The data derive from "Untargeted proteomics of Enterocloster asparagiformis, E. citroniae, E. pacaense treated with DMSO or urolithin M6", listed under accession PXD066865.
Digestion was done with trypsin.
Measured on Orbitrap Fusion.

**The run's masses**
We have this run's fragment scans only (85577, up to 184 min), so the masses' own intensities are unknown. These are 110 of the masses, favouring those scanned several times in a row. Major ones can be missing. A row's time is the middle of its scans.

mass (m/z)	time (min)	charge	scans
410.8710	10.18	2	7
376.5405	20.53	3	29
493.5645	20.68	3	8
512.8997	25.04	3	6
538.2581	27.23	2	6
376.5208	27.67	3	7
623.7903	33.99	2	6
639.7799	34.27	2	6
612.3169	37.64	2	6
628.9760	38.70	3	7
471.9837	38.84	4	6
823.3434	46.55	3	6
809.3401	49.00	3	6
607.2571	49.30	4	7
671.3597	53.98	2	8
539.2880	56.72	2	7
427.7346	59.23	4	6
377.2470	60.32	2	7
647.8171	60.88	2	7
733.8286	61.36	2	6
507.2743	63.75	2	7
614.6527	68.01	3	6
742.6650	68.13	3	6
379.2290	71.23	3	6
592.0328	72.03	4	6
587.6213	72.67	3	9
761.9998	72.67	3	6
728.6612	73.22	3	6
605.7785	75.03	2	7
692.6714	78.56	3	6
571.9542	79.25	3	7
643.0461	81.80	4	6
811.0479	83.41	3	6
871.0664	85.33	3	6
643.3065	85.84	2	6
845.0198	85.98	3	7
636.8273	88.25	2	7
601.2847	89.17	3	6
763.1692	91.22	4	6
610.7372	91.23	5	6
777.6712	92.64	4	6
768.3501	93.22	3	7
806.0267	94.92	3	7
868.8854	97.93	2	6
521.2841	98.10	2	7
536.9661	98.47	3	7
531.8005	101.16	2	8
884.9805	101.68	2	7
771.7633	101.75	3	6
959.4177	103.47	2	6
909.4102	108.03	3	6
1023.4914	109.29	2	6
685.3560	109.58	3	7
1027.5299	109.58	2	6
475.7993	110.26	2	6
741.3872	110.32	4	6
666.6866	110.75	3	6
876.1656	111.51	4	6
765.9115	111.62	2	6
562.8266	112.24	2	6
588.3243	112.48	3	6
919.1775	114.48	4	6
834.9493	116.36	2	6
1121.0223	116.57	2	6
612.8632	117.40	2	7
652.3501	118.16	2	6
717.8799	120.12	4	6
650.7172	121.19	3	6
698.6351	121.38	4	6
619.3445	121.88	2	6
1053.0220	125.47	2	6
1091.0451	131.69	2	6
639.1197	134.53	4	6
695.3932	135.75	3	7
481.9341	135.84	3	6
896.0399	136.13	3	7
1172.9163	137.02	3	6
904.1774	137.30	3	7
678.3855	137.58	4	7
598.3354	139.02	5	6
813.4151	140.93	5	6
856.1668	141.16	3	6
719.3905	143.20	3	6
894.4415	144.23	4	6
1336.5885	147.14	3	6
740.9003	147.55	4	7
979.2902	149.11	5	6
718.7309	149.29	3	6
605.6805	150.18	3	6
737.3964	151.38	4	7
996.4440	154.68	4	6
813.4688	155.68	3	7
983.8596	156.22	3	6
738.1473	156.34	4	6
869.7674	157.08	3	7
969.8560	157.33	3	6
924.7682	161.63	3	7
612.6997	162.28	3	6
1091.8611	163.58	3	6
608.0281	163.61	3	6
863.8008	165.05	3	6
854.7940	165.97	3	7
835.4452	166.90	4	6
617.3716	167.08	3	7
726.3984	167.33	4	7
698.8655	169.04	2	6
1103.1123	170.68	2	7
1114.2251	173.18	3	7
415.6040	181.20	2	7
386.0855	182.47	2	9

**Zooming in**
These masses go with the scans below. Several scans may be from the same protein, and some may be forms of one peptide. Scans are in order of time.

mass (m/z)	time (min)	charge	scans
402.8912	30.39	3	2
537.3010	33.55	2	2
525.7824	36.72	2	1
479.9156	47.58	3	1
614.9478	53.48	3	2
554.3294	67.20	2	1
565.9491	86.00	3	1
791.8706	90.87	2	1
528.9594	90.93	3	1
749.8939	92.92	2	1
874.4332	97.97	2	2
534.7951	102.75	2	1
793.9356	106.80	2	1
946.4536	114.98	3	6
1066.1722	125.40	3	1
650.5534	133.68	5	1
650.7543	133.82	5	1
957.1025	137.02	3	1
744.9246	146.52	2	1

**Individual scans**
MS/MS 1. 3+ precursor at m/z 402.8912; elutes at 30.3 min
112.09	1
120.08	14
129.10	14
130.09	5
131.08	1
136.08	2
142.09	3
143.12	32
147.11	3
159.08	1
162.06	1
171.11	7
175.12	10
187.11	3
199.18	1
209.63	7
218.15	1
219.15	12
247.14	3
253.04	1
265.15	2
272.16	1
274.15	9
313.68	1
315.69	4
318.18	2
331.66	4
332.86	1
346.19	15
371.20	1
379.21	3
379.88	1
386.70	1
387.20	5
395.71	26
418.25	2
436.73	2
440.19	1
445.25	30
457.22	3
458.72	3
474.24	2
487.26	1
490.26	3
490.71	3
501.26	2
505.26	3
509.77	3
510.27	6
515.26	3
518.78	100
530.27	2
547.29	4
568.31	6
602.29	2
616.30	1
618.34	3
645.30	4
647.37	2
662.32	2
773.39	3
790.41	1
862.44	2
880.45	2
Putative IDs: {"AVFVKDESRR": "almost certain, 99%"}
From: Putative diaminopropionate ammonia-lyase (CLOSTASPAR_05265, C0D7L8, [Clostridium] asparagiforme)
Ion assignments:
y1 175.12
y3 418.25
y3^2 209.63
y4^2 274.15
y5 662.32
y5^2 331.66
y6^2 395.71
y7^2 445.25
y8^2 518.78
y8^3 346.19
y9^2 568.31
y9^3 379.21
b2 171.11
b3 318.18
y4-NH3 530.27
y4-H2O^2 265.15
y5-NH3 645.30
y6-NH3 773.39
y6-NH3^2 387.20
y7-NH3^2 436.73
y8-H2O^2 509.77
y8-NH3^2 510.27
a2 143.12
VF-CO internal 219.15
VF internal 247.14
FVKD internal 490.26
imm R-NH3 112.09
imm F 120.08

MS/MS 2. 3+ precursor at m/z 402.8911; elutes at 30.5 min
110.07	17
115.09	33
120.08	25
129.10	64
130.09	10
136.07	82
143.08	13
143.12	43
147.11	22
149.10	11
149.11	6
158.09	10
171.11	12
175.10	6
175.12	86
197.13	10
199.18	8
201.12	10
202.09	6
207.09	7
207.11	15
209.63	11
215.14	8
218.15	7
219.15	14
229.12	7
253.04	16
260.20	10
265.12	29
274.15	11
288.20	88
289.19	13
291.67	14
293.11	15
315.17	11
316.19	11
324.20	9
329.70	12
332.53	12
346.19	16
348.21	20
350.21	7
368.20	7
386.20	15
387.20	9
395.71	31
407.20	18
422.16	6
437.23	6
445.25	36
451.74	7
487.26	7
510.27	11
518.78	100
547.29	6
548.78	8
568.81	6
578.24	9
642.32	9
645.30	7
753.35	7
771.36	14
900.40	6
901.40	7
Same precursor as scan 1 and at about the same time. The peaks in common include scan 1's b2, y1, y3^2, y4^2, y6^2, y7^2, y8^2 and y8^3.
Putative IDs: {"AVFVKDESRR": "almost certain, 99%"}
From: Putative diaminopropionate ammonia-lyase (CLOSTASPAR_05265, C0D7L8, [Clostridium] asparagiforme)
Ion assignments:
y1 175.12
y3^2 209.63
y4 547.29
y4^2 274.15
y6^2 395.71
y7^2 445.25
y8^2 518.78
y8^3 346.19
b2 171.11
y1-NH3 158.09
y5-NH3 645.30
y6-NH3^2 387.20
y8-NH3^2 510.27
b7-H2O^2 386.20
a2 143.12
imm F 120.08

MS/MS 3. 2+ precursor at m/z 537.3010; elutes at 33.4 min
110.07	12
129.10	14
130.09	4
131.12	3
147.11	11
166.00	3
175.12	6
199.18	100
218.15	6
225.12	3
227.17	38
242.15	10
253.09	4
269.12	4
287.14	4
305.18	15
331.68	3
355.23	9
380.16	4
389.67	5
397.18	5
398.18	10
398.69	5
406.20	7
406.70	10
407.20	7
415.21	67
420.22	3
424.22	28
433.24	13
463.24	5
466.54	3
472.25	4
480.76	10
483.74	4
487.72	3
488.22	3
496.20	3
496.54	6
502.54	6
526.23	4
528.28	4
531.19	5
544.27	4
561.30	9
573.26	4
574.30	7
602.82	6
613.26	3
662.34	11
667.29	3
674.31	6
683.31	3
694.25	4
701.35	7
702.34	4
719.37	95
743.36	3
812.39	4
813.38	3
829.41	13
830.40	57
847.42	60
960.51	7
Putative IDs: {"LLQGTQQSAK": "almost certain, 99%"}
From: DJ-1 family protein (CLOSTASPAR_03029, C0D192, [Clostridium] asparagiforme)
Ion assignments:
y1 147.11
y2 218.15
y3 305.18
y4 433.24
y5 561.30
y6 662.34
y6^2 331.68
y7 719.37
y8 847.42
y8^2 424.22
y9 960.51
y9^2 480.76
b2 227.17
b3 355.23
y1-H2O 129.10
y1-NH3 130.09
y5-NH3 544.27
y7-H2O 701.35
y7-NH3 702.34
y8-H2O 829.41
y8-NH3 830.40
y8-H2O^2 415.21
y9-NH3^2 472.25
a2 199.18
LQ internal 242.15
QGT-H2O internal 269.12
QGT internal 287.14

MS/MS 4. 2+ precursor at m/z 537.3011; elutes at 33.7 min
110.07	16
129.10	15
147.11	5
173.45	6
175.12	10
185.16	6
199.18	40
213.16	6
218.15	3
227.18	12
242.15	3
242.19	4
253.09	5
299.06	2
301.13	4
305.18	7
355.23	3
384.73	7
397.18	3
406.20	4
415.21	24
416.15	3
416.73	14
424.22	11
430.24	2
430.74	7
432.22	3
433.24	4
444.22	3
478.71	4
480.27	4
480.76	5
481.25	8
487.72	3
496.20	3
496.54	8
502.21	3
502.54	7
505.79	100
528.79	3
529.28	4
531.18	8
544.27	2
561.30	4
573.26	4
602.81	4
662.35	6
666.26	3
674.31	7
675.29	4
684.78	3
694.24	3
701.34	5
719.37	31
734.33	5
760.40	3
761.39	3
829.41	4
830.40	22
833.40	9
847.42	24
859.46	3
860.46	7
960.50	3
Same precursor as scan 3 and at about the same time. The peaks in common include scan 3's y4, y5, y6, y7, y8, y8^2, y9 and y9^2.
Putative IDs: {"LLQGTQQSAK": "almost certain, 99%"}
From: DJ-1 family protein (CLOSTASPAR_03029, C0D192, [Clostridium] asparagiforme)
Ion assignments:
y1 147.11
y2 218.15
y3 305.18
y4 433.24
y5 561.30
y6 662.35
y7 719.37
y8 847.42
y8^2 424.22
y9 960.50
y9^2 480.76
b2 227.18
b3 355.23
y1-H2O 129.10
y5-NH3 544.27
y8-H2O 829.41
y8-NH3 830.40
y8-H2O^2 415.21
a2 199.18
p-NH3^2 528.79

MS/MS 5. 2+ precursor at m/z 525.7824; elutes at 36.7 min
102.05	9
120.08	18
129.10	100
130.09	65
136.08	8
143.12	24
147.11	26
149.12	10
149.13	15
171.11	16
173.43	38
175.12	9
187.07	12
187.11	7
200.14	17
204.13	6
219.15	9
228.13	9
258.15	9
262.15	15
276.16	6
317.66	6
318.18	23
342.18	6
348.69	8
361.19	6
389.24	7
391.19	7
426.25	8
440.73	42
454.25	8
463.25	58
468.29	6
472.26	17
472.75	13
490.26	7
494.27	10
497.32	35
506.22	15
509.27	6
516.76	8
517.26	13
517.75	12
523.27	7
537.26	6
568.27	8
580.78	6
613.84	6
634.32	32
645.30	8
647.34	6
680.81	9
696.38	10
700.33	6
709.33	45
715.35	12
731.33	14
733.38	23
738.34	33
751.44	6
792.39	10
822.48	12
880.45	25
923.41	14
Against scan 2, the neutral mass is about 156.10 Da lighter. Shared peaks include scan 2's b2 and y1. Shifted by that mass, divided by the ion's charge: scan 2's y4 to 391.19 (y3 here), y6^2 to 317.66 (y5^2 here), y8^2 to 440.73 (y7^2 here).
Putative IDs: {"AVFVKDESR": "almost certain, 99%"}
From: Putative diaminopropionate ammonia-lyase (CLOSTASPAR_05265, C0D7L8, [Clostridium] asparagiforme)
Ion assignments:
y1 175.12
y2 262.15
y3 391.19
y4 506.22
y5 634.32
y5^2 317.66
y6 733.38
y7 880.45
y7^2 440.73
y8^2 490.26
b2 171.11
b3 318.18
a2 143.12
imm E 102.05
imm F 120.08

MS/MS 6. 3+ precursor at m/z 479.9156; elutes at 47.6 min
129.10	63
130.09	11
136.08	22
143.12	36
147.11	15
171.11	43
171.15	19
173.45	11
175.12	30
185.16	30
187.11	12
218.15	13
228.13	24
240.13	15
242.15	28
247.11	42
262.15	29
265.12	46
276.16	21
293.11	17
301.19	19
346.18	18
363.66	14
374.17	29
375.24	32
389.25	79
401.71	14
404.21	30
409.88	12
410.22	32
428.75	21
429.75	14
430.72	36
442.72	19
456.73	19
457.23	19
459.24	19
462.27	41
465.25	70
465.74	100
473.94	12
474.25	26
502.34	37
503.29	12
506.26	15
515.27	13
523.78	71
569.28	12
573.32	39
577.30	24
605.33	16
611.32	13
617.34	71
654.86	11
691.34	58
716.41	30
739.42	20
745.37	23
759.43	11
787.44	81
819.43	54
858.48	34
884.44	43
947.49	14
Putative IDs: {"EYVVQKNDSLSR": "almost certain, 99%"}
From: Bifunctional UDP-sugar hydrolase/5'-nucleotidase (WMQ36_09705, A0ABV1D4A7, Enterocloster hominis)
Ion assignments:
y1 175.12
y2 262.15
y3 375.24
y4 462.27
y5 577.30
y6 691.34
y6^2 346.18
y7 819.43
y7^2 410.22
y8 947.49
y8^2 474.25
y9^2 523.78
y10^2 573.32
b2 293.11
y7-NH3^2 401.71
y8-H2O^2 465.25
y8-NH3^2 465.74
y9-NH3^2 515.27
b3-H2O 374.17
a2 265.12
VQ internal 228.13
imm Y 136.08

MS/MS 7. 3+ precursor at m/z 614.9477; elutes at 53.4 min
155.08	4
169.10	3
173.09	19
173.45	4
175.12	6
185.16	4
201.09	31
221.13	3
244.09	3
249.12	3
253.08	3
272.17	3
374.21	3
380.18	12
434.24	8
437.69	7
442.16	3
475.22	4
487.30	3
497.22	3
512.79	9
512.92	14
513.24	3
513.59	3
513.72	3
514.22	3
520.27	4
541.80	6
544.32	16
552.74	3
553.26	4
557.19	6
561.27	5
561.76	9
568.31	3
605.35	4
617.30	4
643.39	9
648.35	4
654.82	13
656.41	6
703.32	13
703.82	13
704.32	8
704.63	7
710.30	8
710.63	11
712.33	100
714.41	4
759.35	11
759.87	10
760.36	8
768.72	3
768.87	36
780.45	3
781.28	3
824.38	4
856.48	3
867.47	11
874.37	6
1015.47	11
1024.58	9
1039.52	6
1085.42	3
Putative IDs: none found

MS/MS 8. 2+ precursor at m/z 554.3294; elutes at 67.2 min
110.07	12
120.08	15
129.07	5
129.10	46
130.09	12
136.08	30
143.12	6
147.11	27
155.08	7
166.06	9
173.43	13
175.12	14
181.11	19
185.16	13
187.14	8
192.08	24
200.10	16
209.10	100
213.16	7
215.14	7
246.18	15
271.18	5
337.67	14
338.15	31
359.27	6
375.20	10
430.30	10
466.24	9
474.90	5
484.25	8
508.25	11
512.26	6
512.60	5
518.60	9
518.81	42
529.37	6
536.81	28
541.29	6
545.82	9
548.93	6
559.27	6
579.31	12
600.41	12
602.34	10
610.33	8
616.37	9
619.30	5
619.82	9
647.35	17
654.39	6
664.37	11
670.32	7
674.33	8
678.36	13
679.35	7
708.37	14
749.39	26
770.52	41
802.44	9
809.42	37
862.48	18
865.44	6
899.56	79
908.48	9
Putative IDs: {"AHEGLAVALVK": "almost certain, 99%"}
From: DJ-1 family protein (CLOSTASPAR_03029, C0D192, [Clostridium] asparagiforme)
Ion assignments:
y1 147.11
y2 246.18
y3 359.27
y4 430.30
y6 600.41
y8 770.52
y9 899.56
y10^2 518.81
b2 209.10
b3 338.15
b5 508.25
b7 678.36
b8 749.39
b8^2 375.20
b9 862.48
y1-H2O 129.10
y1-NH3 130.09
a2 181.11
LV-CO internal 185.16
LV internal 213.16
imm H 110.07

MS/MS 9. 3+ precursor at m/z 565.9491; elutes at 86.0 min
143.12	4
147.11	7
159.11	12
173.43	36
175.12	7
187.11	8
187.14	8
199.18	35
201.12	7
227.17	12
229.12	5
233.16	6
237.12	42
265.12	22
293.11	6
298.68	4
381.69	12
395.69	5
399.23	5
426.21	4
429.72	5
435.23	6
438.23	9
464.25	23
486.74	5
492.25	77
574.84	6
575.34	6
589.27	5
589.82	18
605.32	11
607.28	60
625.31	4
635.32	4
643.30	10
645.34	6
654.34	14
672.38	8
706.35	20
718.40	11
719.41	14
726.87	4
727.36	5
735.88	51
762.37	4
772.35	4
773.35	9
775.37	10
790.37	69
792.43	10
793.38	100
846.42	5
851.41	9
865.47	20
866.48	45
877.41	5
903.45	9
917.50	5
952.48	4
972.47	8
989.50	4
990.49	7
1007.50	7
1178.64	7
Putative IDs: {"LDDKGNFISVDGPYR": "almost certain, 99%"}
From: Bifunctional UDP-sugar hydrolase/5'-nucleotidase (WMQ36_09705, A0ABV1D4A7, Enterocloster hominis)
Ion assignments:
y1 175.12
y3 435.23
y4 492.25
y5 607.28
y6 706.35
y7 793.38
b2 229.12
b6 643.30
b7 790.37
b7^2 395.69
b8 903.45
b9 990.49
y5-H2O 589.27
y7-H2O 775.37
b7-NH3 773.35
b9-H2O 972.47
b9-H2O^2 486.74
a2 201.12
SV-CO internal 159.11
SV internal 187.11

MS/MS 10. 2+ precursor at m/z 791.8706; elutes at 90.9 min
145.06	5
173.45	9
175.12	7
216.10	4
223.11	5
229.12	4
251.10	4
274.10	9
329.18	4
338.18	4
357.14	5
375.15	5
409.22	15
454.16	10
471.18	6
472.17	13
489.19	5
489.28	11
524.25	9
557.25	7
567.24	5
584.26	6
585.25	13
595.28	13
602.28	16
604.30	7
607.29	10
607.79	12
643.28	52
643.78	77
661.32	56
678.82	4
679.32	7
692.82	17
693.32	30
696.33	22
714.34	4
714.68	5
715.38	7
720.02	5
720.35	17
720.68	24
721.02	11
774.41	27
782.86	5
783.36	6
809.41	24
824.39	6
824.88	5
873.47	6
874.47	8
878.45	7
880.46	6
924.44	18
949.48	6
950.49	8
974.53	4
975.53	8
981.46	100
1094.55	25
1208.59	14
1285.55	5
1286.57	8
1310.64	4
Putative IDs: {"SGETNLGDLTADAYR": "almost certain, 99%"}
From: Bifunctional UDP-sugar hydrolase/5'-nucleotidase (WMQ36_09705, A0ABV1D4A7, Enterocloster hominis)
Ion assignments:
y1 175.12
y2 338.18
y3 409.22
y4 524.25
y5 595.28
y6 696.33
y7 809.41
y8 924.44
y9 981.46
y10 1094.55
y11 1208.59
b2 145.06
b3 274.10
b4 375.15
b5 489.19
b6 602.28
b4-H2O 357.14
b5-H2O 471.18
b5-NH3 472.17
b6-H2O 584.26
b6-NH3 585.25
p-H2O^2 782.86
p-NH3^2 783.36
TN internal 216.10
DL internal 229.12
TNL internal 329.18

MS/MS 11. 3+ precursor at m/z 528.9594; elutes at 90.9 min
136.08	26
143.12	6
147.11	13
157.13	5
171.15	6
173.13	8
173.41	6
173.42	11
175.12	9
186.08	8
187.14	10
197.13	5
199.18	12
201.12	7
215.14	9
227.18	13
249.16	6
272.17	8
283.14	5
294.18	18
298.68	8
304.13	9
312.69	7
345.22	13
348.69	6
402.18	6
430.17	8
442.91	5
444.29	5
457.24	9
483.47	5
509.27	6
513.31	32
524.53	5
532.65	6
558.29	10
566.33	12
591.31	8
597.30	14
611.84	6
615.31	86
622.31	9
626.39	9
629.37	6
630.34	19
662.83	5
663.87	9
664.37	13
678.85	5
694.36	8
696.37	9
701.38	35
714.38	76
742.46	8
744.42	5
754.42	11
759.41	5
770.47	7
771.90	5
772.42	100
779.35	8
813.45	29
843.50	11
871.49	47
Putative IDs: {"KLTTADAAVVGTYFK": "almost certain, 99%"}
From: Membrane complex biogenesis protein, BtpA family (CLOSTASPAR_03097, C0D1F9, [Clostridium] asparagiforme)
Ion assignments:
y1 147.11
y2 294.18
y3 457.24
y4 558.29
y5 615.31
y6 714.38
y7 813.45
b6 630.34
b7 701.38
b8 772.42
b9 871.49
y5-H2O 597.30
y6-H2O 696.37
y6-H2O^2 348.69
b5-H2O^2 249.16
a8 744.42
a9 843.50
LT-CO internal 187.14
LT-H2O internal 197.13
LT internal 215.14
imm Y 136.08

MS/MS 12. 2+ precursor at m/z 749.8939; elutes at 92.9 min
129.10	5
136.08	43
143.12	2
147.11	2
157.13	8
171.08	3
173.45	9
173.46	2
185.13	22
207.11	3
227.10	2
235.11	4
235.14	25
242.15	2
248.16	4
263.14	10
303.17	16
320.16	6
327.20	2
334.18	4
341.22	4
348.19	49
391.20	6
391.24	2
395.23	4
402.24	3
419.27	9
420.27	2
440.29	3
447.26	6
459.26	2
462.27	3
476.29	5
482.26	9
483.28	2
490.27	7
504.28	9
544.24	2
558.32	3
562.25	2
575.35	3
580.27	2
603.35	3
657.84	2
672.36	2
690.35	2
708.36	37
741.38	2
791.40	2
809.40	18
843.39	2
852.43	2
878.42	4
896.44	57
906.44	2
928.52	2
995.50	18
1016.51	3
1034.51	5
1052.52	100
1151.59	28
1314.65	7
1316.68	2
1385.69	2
Putative IDs: {"IAYVGVSTPESFTK": "almost certain, 99%"}
From: Bifunctional UDP-sugar hydrolase/5'-nucleotidase (WMQ36_09705, A0ABV1D4A7, Enterocloster hominis)
Ion assignments:
y1 147.11
y2 248.16
y3 395.23
y4 482.26
y6 708.36
y7 809.40
y8 896.44
y9 995.50
y10 1052.52
y11 1151.59
y12 1314.65
y13 1385.69
b2 185.13
b3 348.19
b4 447.26
b5 504.28
b6 603.35
y1-H2O 129.10
y6-H2O 690.35
y8-H2O 878.42
y10-H2O 1034.51
b7-H2O 672.36
a2 157.13
a4 419.27
a5 476.29
a6 575.35
p-NH3^2 741.38
AY-CO internal 207.11
PE internal 227.10
AY internal 235.11
YV-CO internal 235.14
YV internal 263.14
YVG internal 320.16
AYV internal 334.18
AYVG internal 391.20
PESFT internal 562.25
imm Y 136.08

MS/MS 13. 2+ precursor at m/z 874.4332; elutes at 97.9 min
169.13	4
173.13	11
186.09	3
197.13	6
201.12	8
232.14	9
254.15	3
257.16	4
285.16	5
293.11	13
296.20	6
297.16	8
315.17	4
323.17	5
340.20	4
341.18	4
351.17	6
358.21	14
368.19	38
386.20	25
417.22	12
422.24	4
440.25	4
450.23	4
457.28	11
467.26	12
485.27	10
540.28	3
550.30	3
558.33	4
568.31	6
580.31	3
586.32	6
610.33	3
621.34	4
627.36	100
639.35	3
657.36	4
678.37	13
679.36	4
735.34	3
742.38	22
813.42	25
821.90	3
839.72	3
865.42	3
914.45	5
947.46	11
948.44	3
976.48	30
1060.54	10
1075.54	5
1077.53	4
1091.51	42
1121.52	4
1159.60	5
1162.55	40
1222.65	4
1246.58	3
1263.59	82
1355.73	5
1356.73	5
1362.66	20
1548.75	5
Putative IDs: {"SLGGAVTADYADPLGQGR": "almost certain, 99%"}
From: Bifunctional UDP-sugar hydrolase/5'-nucleotidase (WMQ36_09705, A0ABV1D4A7, Enterocloster hominis)
Ion assignments:
y2 232.14
y4 417.22
y6 627.36
y7 742.38
y8 813.42
y9 976.48
y10 1091.51
y11 1162.55
y12 1263.59
y13 1362.66
b2 201.12
b4 315.17
b5 386.20
b6 485.27
b7 586.32
b8 657.36
b12 1121.52
y6-NH3 610.33
y12-NH3 1246.58
b4-H2O 297.16
b5-H2O 368.19
b6-H2O 467.26
b7-H2O 568.31
b8-H2O 639.35
a2 173.13
a5 358.21
a6 457.28
a7 558.33
GQ internal 186.09
GGAV internal 285.16

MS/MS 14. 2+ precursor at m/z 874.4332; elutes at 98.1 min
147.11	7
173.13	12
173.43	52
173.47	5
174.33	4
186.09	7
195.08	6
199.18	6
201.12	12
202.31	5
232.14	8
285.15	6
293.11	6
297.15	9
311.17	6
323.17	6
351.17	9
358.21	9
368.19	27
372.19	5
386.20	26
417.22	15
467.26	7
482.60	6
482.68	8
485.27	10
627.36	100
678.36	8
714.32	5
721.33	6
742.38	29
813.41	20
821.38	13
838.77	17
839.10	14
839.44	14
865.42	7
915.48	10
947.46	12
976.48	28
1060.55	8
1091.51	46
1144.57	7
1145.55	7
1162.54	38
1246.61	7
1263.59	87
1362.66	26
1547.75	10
The same precursor as scan 13 and at about the same time. The peaks in common include that scan's y6, y7, y8, y9, y10, y11, y12 and y13.
Putative IDs: {"SLGGAVTADYADPLGQGR": "almost certain, 99%"}
From: Bifunctional UDP-sugar hydrolase/5'-nucleotidase (WMQ36_09705, A0ABV1D4A7, Enterocloster hominis)
Ion assignments:
y2 232.14
y4 417.22
y6 627.36
y7 742.38
y8 813.41
y9 976.48
y10 1091.51
y11 1162.54
y12 1263.59
y13 1362.66
y16 1547.75
b2 201.12
b5 386.20
b6 485.27
b4-H2O 297.15
b5-H2O 368.19
b6-H2O 467.26
a2 173.13
a5 358.21
p-H2O^2 865.42
GQ internal 186.09
GGAV internal 285.15

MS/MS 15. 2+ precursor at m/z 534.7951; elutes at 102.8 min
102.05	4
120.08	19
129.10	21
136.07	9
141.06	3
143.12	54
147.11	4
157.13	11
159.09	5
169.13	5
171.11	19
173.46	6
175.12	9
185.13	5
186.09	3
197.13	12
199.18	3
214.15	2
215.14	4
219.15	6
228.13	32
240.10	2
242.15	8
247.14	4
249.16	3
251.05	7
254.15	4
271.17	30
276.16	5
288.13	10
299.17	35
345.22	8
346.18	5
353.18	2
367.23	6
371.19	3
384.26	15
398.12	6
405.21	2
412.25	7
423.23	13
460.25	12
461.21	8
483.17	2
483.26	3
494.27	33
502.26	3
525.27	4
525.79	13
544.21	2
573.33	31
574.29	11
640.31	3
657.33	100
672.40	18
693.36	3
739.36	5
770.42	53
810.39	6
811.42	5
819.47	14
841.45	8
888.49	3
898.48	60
Putative IDs: {"GLGAIYAFTR": "almost certain, 99%"}
From: Putative diaminopropionate ammonia-lyase (CLOSTASPAR_05265, C0D7L8, [Clostridium] asparagiforme)
Ion assignments:
y1 175.12
y2 276.16
y3 423.23
y4 494.27
y5 657.33
y6 770.42
y7 841.45
y8 898.48
b2 171.11
b3 228.13
b4 299.17
b5 412.25
y5-NH3 640.31
a2 143.12
a4 271.17
a5 384.26
p-H2O^2 525.79
AI-CO internal 157.13
AI internal 185.13
LGA internal 242.15
GAIY internal 405.21
imm F 120.08
imm Y 136.07

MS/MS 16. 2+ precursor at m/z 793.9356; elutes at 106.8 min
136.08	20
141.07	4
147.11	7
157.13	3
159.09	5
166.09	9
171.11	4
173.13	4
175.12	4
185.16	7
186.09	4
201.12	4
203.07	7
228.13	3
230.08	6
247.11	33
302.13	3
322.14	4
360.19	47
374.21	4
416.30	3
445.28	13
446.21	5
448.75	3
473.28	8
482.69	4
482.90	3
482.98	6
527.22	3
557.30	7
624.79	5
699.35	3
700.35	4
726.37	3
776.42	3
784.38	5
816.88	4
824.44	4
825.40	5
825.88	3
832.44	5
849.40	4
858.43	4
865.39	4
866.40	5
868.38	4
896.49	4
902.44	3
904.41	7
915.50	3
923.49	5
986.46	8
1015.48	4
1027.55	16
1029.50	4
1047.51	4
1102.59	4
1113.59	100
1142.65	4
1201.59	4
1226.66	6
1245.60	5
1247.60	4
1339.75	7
Putative IDs: no reliable match

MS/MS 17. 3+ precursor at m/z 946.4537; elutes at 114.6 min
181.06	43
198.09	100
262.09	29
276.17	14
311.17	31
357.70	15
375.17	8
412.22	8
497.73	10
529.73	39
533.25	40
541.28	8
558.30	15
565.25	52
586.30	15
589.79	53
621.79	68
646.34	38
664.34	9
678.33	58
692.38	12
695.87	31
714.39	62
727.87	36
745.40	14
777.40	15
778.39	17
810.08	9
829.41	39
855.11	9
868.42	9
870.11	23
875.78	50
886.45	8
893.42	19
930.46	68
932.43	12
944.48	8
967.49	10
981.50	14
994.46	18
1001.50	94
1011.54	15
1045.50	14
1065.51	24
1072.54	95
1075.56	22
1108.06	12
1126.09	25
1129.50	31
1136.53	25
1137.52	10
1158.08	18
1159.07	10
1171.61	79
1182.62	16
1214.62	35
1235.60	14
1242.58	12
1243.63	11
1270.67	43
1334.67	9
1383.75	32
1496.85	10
Putative IDs: no confident match

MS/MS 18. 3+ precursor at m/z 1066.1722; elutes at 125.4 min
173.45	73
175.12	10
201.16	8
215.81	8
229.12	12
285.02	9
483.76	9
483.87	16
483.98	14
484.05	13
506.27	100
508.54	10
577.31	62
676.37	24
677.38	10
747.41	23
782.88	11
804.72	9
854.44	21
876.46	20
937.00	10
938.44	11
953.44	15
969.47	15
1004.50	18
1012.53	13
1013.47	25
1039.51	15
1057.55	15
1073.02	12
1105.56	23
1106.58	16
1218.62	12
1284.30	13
Putative IDs: {"AVRNDGAAVDC[+58.0055]TAVDGAADFLTQEAVAPAYR with an M+1 precursor": "highly likely, 90%"}
From: Putative diaminopropionate ammonia-lyase (CLOSTASPAR_05265, C0D7L8, [Clostridium] asparagiforme)
Ion assignments:
y1 175.12
y4 506.27
y5 577.31
y6 676.37
y7 747.41
y8 876.46
y9 1004.50
y10 1105.56
y11 1218.62
b9 854.44
b10 969.47
y18-H2O^2 938.44

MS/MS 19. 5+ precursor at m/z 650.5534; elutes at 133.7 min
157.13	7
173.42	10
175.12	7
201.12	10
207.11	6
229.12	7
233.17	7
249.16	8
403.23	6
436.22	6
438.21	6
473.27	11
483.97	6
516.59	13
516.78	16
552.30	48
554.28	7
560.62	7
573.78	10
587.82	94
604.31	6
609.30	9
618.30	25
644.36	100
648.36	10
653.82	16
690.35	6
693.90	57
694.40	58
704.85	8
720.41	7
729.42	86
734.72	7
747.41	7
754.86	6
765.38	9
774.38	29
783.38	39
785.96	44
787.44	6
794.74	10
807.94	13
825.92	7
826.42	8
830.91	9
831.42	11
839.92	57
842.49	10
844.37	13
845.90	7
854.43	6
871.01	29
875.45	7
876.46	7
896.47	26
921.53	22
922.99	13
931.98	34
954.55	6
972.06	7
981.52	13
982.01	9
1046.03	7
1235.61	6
Putative IDs: {"KGDHPIVSGESGAATTGLLAVLAASPEFAGLRR": "almost certain, 99%"}
From: Putative diaminopropionate ammonia-lyase (CLOSTASPAR_05265, C0D7L8, [Clostridium] asparagiforme)
Ion assignments:
y1 175.12
y8^2 473.27
y9^2 516.78
y10^2 552.30
y11^2 587.82
y12^2 644.36
y13^2 693.90
y14^2 729.42
y15^2 785.96
y17^2 871.01
y18^2 921.53
y19^2 972.06
b4 438.21
b7 747.41
b11^2 554.28
b13 1235.61
b13^2 618.30
b14^2 653.82
b16^2 754.86
b17^2 783.38
b18^2 839.92
b19^2 896.47
b20^2 931.98
b21^2 981.52
y14-H2O^2 720.41
b12-H2O^2 573.78
b13-H2O^2 609.30
b17-H2O^2 774.38
b18-H2O^2 830.91
y13^2 M+1 694.40

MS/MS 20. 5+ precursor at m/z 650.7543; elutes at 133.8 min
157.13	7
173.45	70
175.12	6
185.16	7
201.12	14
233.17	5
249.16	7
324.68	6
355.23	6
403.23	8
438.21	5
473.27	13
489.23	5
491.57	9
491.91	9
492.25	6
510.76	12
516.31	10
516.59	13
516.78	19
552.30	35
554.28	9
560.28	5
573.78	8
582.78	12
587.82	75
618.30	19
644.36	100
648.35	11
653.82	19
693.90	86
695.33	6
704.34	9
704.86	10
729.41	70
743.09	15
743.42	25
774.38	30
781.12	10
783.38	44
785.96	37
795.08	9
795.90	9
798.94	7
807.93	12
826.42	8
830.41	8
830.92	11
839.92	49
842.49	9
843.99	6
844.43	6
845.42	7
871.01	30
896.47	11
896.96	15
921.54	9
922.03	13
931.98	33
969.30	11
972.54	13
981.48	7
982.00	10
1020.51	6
Putative IDs: {"KGDHPIVSGESGAATTGLLAVLAASPEFAGLRR with an M+1 precursor": "almost certain, 99%"}
From: Putative diaminopropionate ammonia-lyase (CLOSTASPAR_05265, C0D7L8, [Clostridium] asparagiforme)
Ion assignments:
y1 175.12
y8^2 473.27
y9^2 516.78
y10^2 552.30
y11^2 587.82
y12^2 644.36
y13^2 693.90
y14^2 729.41
y15^2 785.96
y16^2 842.49
y17^2 871.01
y18^2 921.54
b4 438.21
b6 648.35
b6^2 324.68
b10 1020.51
b10^2 510.76
b11^2 554.28
b12^2 582.78
b13^2 618.30
b14^2 653.82
b15^2 704.34
b17^2 783.38
b18^2 839.92
b18^3 560.28
b19^2 896.47
b20^2 931.98
b12-H2O^2 573.78
b17-H2O^2 774.38
b18-H2O^2 830.92
GLLA internal 355.23
b19^2 M+1 896.96
y18^2 M+1 922.03

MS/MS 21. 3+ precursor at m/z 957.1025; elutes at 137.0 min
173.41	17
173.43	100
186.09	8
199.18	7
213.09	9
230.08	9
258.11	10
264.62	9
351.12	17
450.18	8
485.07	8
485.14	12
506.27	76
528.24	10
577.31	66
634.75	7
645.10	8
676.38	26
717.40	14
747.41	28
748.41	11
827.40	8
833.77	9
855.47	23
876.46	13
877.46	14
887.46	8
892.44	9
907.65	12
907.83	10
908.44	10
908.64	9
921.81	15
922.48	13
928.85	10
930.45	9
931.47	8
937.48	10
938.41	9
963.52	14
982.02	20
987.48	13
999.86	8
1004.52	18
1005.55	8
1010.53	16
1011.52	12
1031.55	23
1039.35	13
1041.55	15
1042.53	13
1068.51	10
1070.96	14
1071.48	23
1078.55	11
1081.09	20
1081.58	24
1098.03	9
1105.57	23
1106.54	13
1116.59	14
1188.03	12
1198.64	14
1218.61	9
Putative IDs: {"NDGAAVDC[+58.0055]TAVDGAADFLTQEAVAPAYR": "highly likely, 90%"}
From: Putative diaminopropionate ammonia-lyase (CLOSTASPAR_05265, C0D7L8, [Clostridium] asparagiforme)
Ion assignments:
y4 506.27
y5 577.31
y6 676.38
y7 747.41
y8 876.46
y9 1004.52
y10 1105.57
b2 230.08
b6 528.24
y9-NH3 987.48
AAD internal 258.11
y8 M+1 877.46

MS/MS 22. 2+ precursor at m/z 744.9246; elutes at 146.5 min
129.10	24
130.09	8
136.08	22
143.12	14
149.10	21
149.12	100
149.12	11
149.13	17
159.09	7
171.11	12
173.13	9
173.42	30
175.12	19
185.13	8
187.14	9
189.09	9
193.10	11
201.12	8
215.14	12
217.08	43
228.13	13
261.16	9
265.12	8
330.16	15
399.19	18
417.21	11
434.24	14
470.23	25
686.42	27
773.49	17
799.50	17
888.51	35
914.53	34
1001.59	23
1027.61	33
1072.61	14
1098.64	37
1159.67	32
Putative IDs: {"GLGYALDLGLELVR": "almost certain, 99%"}
From: DJ-1 family protein (CLOSTASPAR_03029, C0D192, [Clostridium] asparagiforme)
Ion assignments:
y1 175.12
y6 686.42
y7 799.50
y8 914.53
y9 1027.61
y10 1098.64
b2 171.11
b3 228.13
a2 143.12
imm Y 136.08

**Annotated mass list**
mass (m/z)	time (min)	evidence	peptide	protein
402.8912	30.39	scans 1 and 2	AVFVKDESRR	Putative diaminopropionate ammonia-lyase (C0D7L8)
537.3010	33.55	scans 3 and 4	LLQGTQQSAK	DJ-1 family protein (C0D192)
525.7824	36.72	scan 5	AVFVKDESR	Putative diaminopropionate ammonia-lyase (C0D7L8)
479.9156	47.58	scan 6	EYVVQKNDSLSR	Bifunctional UDP-sugar hydrolase/5'-nucleotidase (A0ABV1D4A7)
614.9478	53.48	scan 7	unknown	-
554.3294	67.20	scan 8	AHEGLAVALVK	DJ-1 family protein (C0D192)
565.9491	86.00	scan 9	LDDKGNFISVDGPYR	Bifunctional UDP-sugar hydrolase/5'-nucleotidase (A0ABV1D4A7)
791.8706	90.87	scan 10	SGETNLGDLTADAYR	Bifunctional UDP-sugar hydrolase/5'-nucleotidase (A0ABV1D4A7)
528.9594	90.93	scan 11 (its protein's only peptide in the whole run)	KLTTADAAVVGTYFK	Membrane complex biogenesis protein, BtpA family (C0D1F9) (rests on one peptide)
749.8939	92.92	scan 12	IAYVGVSTPESFTK	Bifunctional UDP-sugar hydrolase/5'-nucleotidase (A0ABV1D4A7)
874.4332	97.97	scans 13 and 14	SLGGAVTADYADPLGQGR	Bifunctional UDP-sugar hydrolase/5'-nucleotidase (A0ABV1D4A7)
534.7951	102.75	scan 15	GLGAIYAFTR	Putative diaminopropionate ammonia-lyase (C0D7L8)
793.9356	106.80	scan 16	unknown	-
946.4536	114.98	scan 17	unknown	-
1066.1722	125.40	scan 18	AVRNDGAAVDC[+58.0055]TAVDGAADFLTQEAVAPAYR with an M+1 precursor	Putative diaminopropionate ammonia-lyase (C0D7L8)
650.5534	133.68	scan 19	KGDHPIVSGESGAATTGLLAVLAASPEFAGLRR	Putative diaminopropionate ammonia-lyase (C0D7L8)
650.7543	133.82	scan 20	KGDHPIVSGESGAATTGLLAVLAASPEFAGLRR with an M+1 precursor	Putative diaminopropionate ammonia-lyase (C0D7L8)
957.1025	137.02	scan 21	NDGAAVDC[+58.0055]TAVDGAADFLTQEAVAPAYR	Putative diaminopropionate ammonia-lyase (C0D7L8)
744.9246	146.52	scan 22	GLGYALDLGLELVR	DJ-1 family protein (C0D192)

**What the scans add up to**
- Scans 1, 2, 5, 15, 18, 19, 20 and 21: 6 peptides of Putative diaminopropionate ammonia-lyase (CLOSTASPAR_05265, C0D7L8, [Clostridium] asparagiforme). These scans cover residues 27-57, 84-93, 101-110 and 360-392 of its 428 residues.
- Scans 3, 4, 8 and 22: 3 peptides of DJ-1 family protein (CLOSTASPAR_03029, C0D192, [Clostridium] asparagiforme). These scans cover residues 91-101 and 161-184 of its 194 residues.
- Scans 6, 9, 10, 12, 13 and 14: 5 peptides of Bifunctional UDP-sugar hydrolase/5'-nucleotidase (WMQ36_09705, A0ABV1D4A7, Enterocloster hominis). These scans cover residues 160-173, 309-320, 414-428, 515-529 and 588-605 of its 609 residues.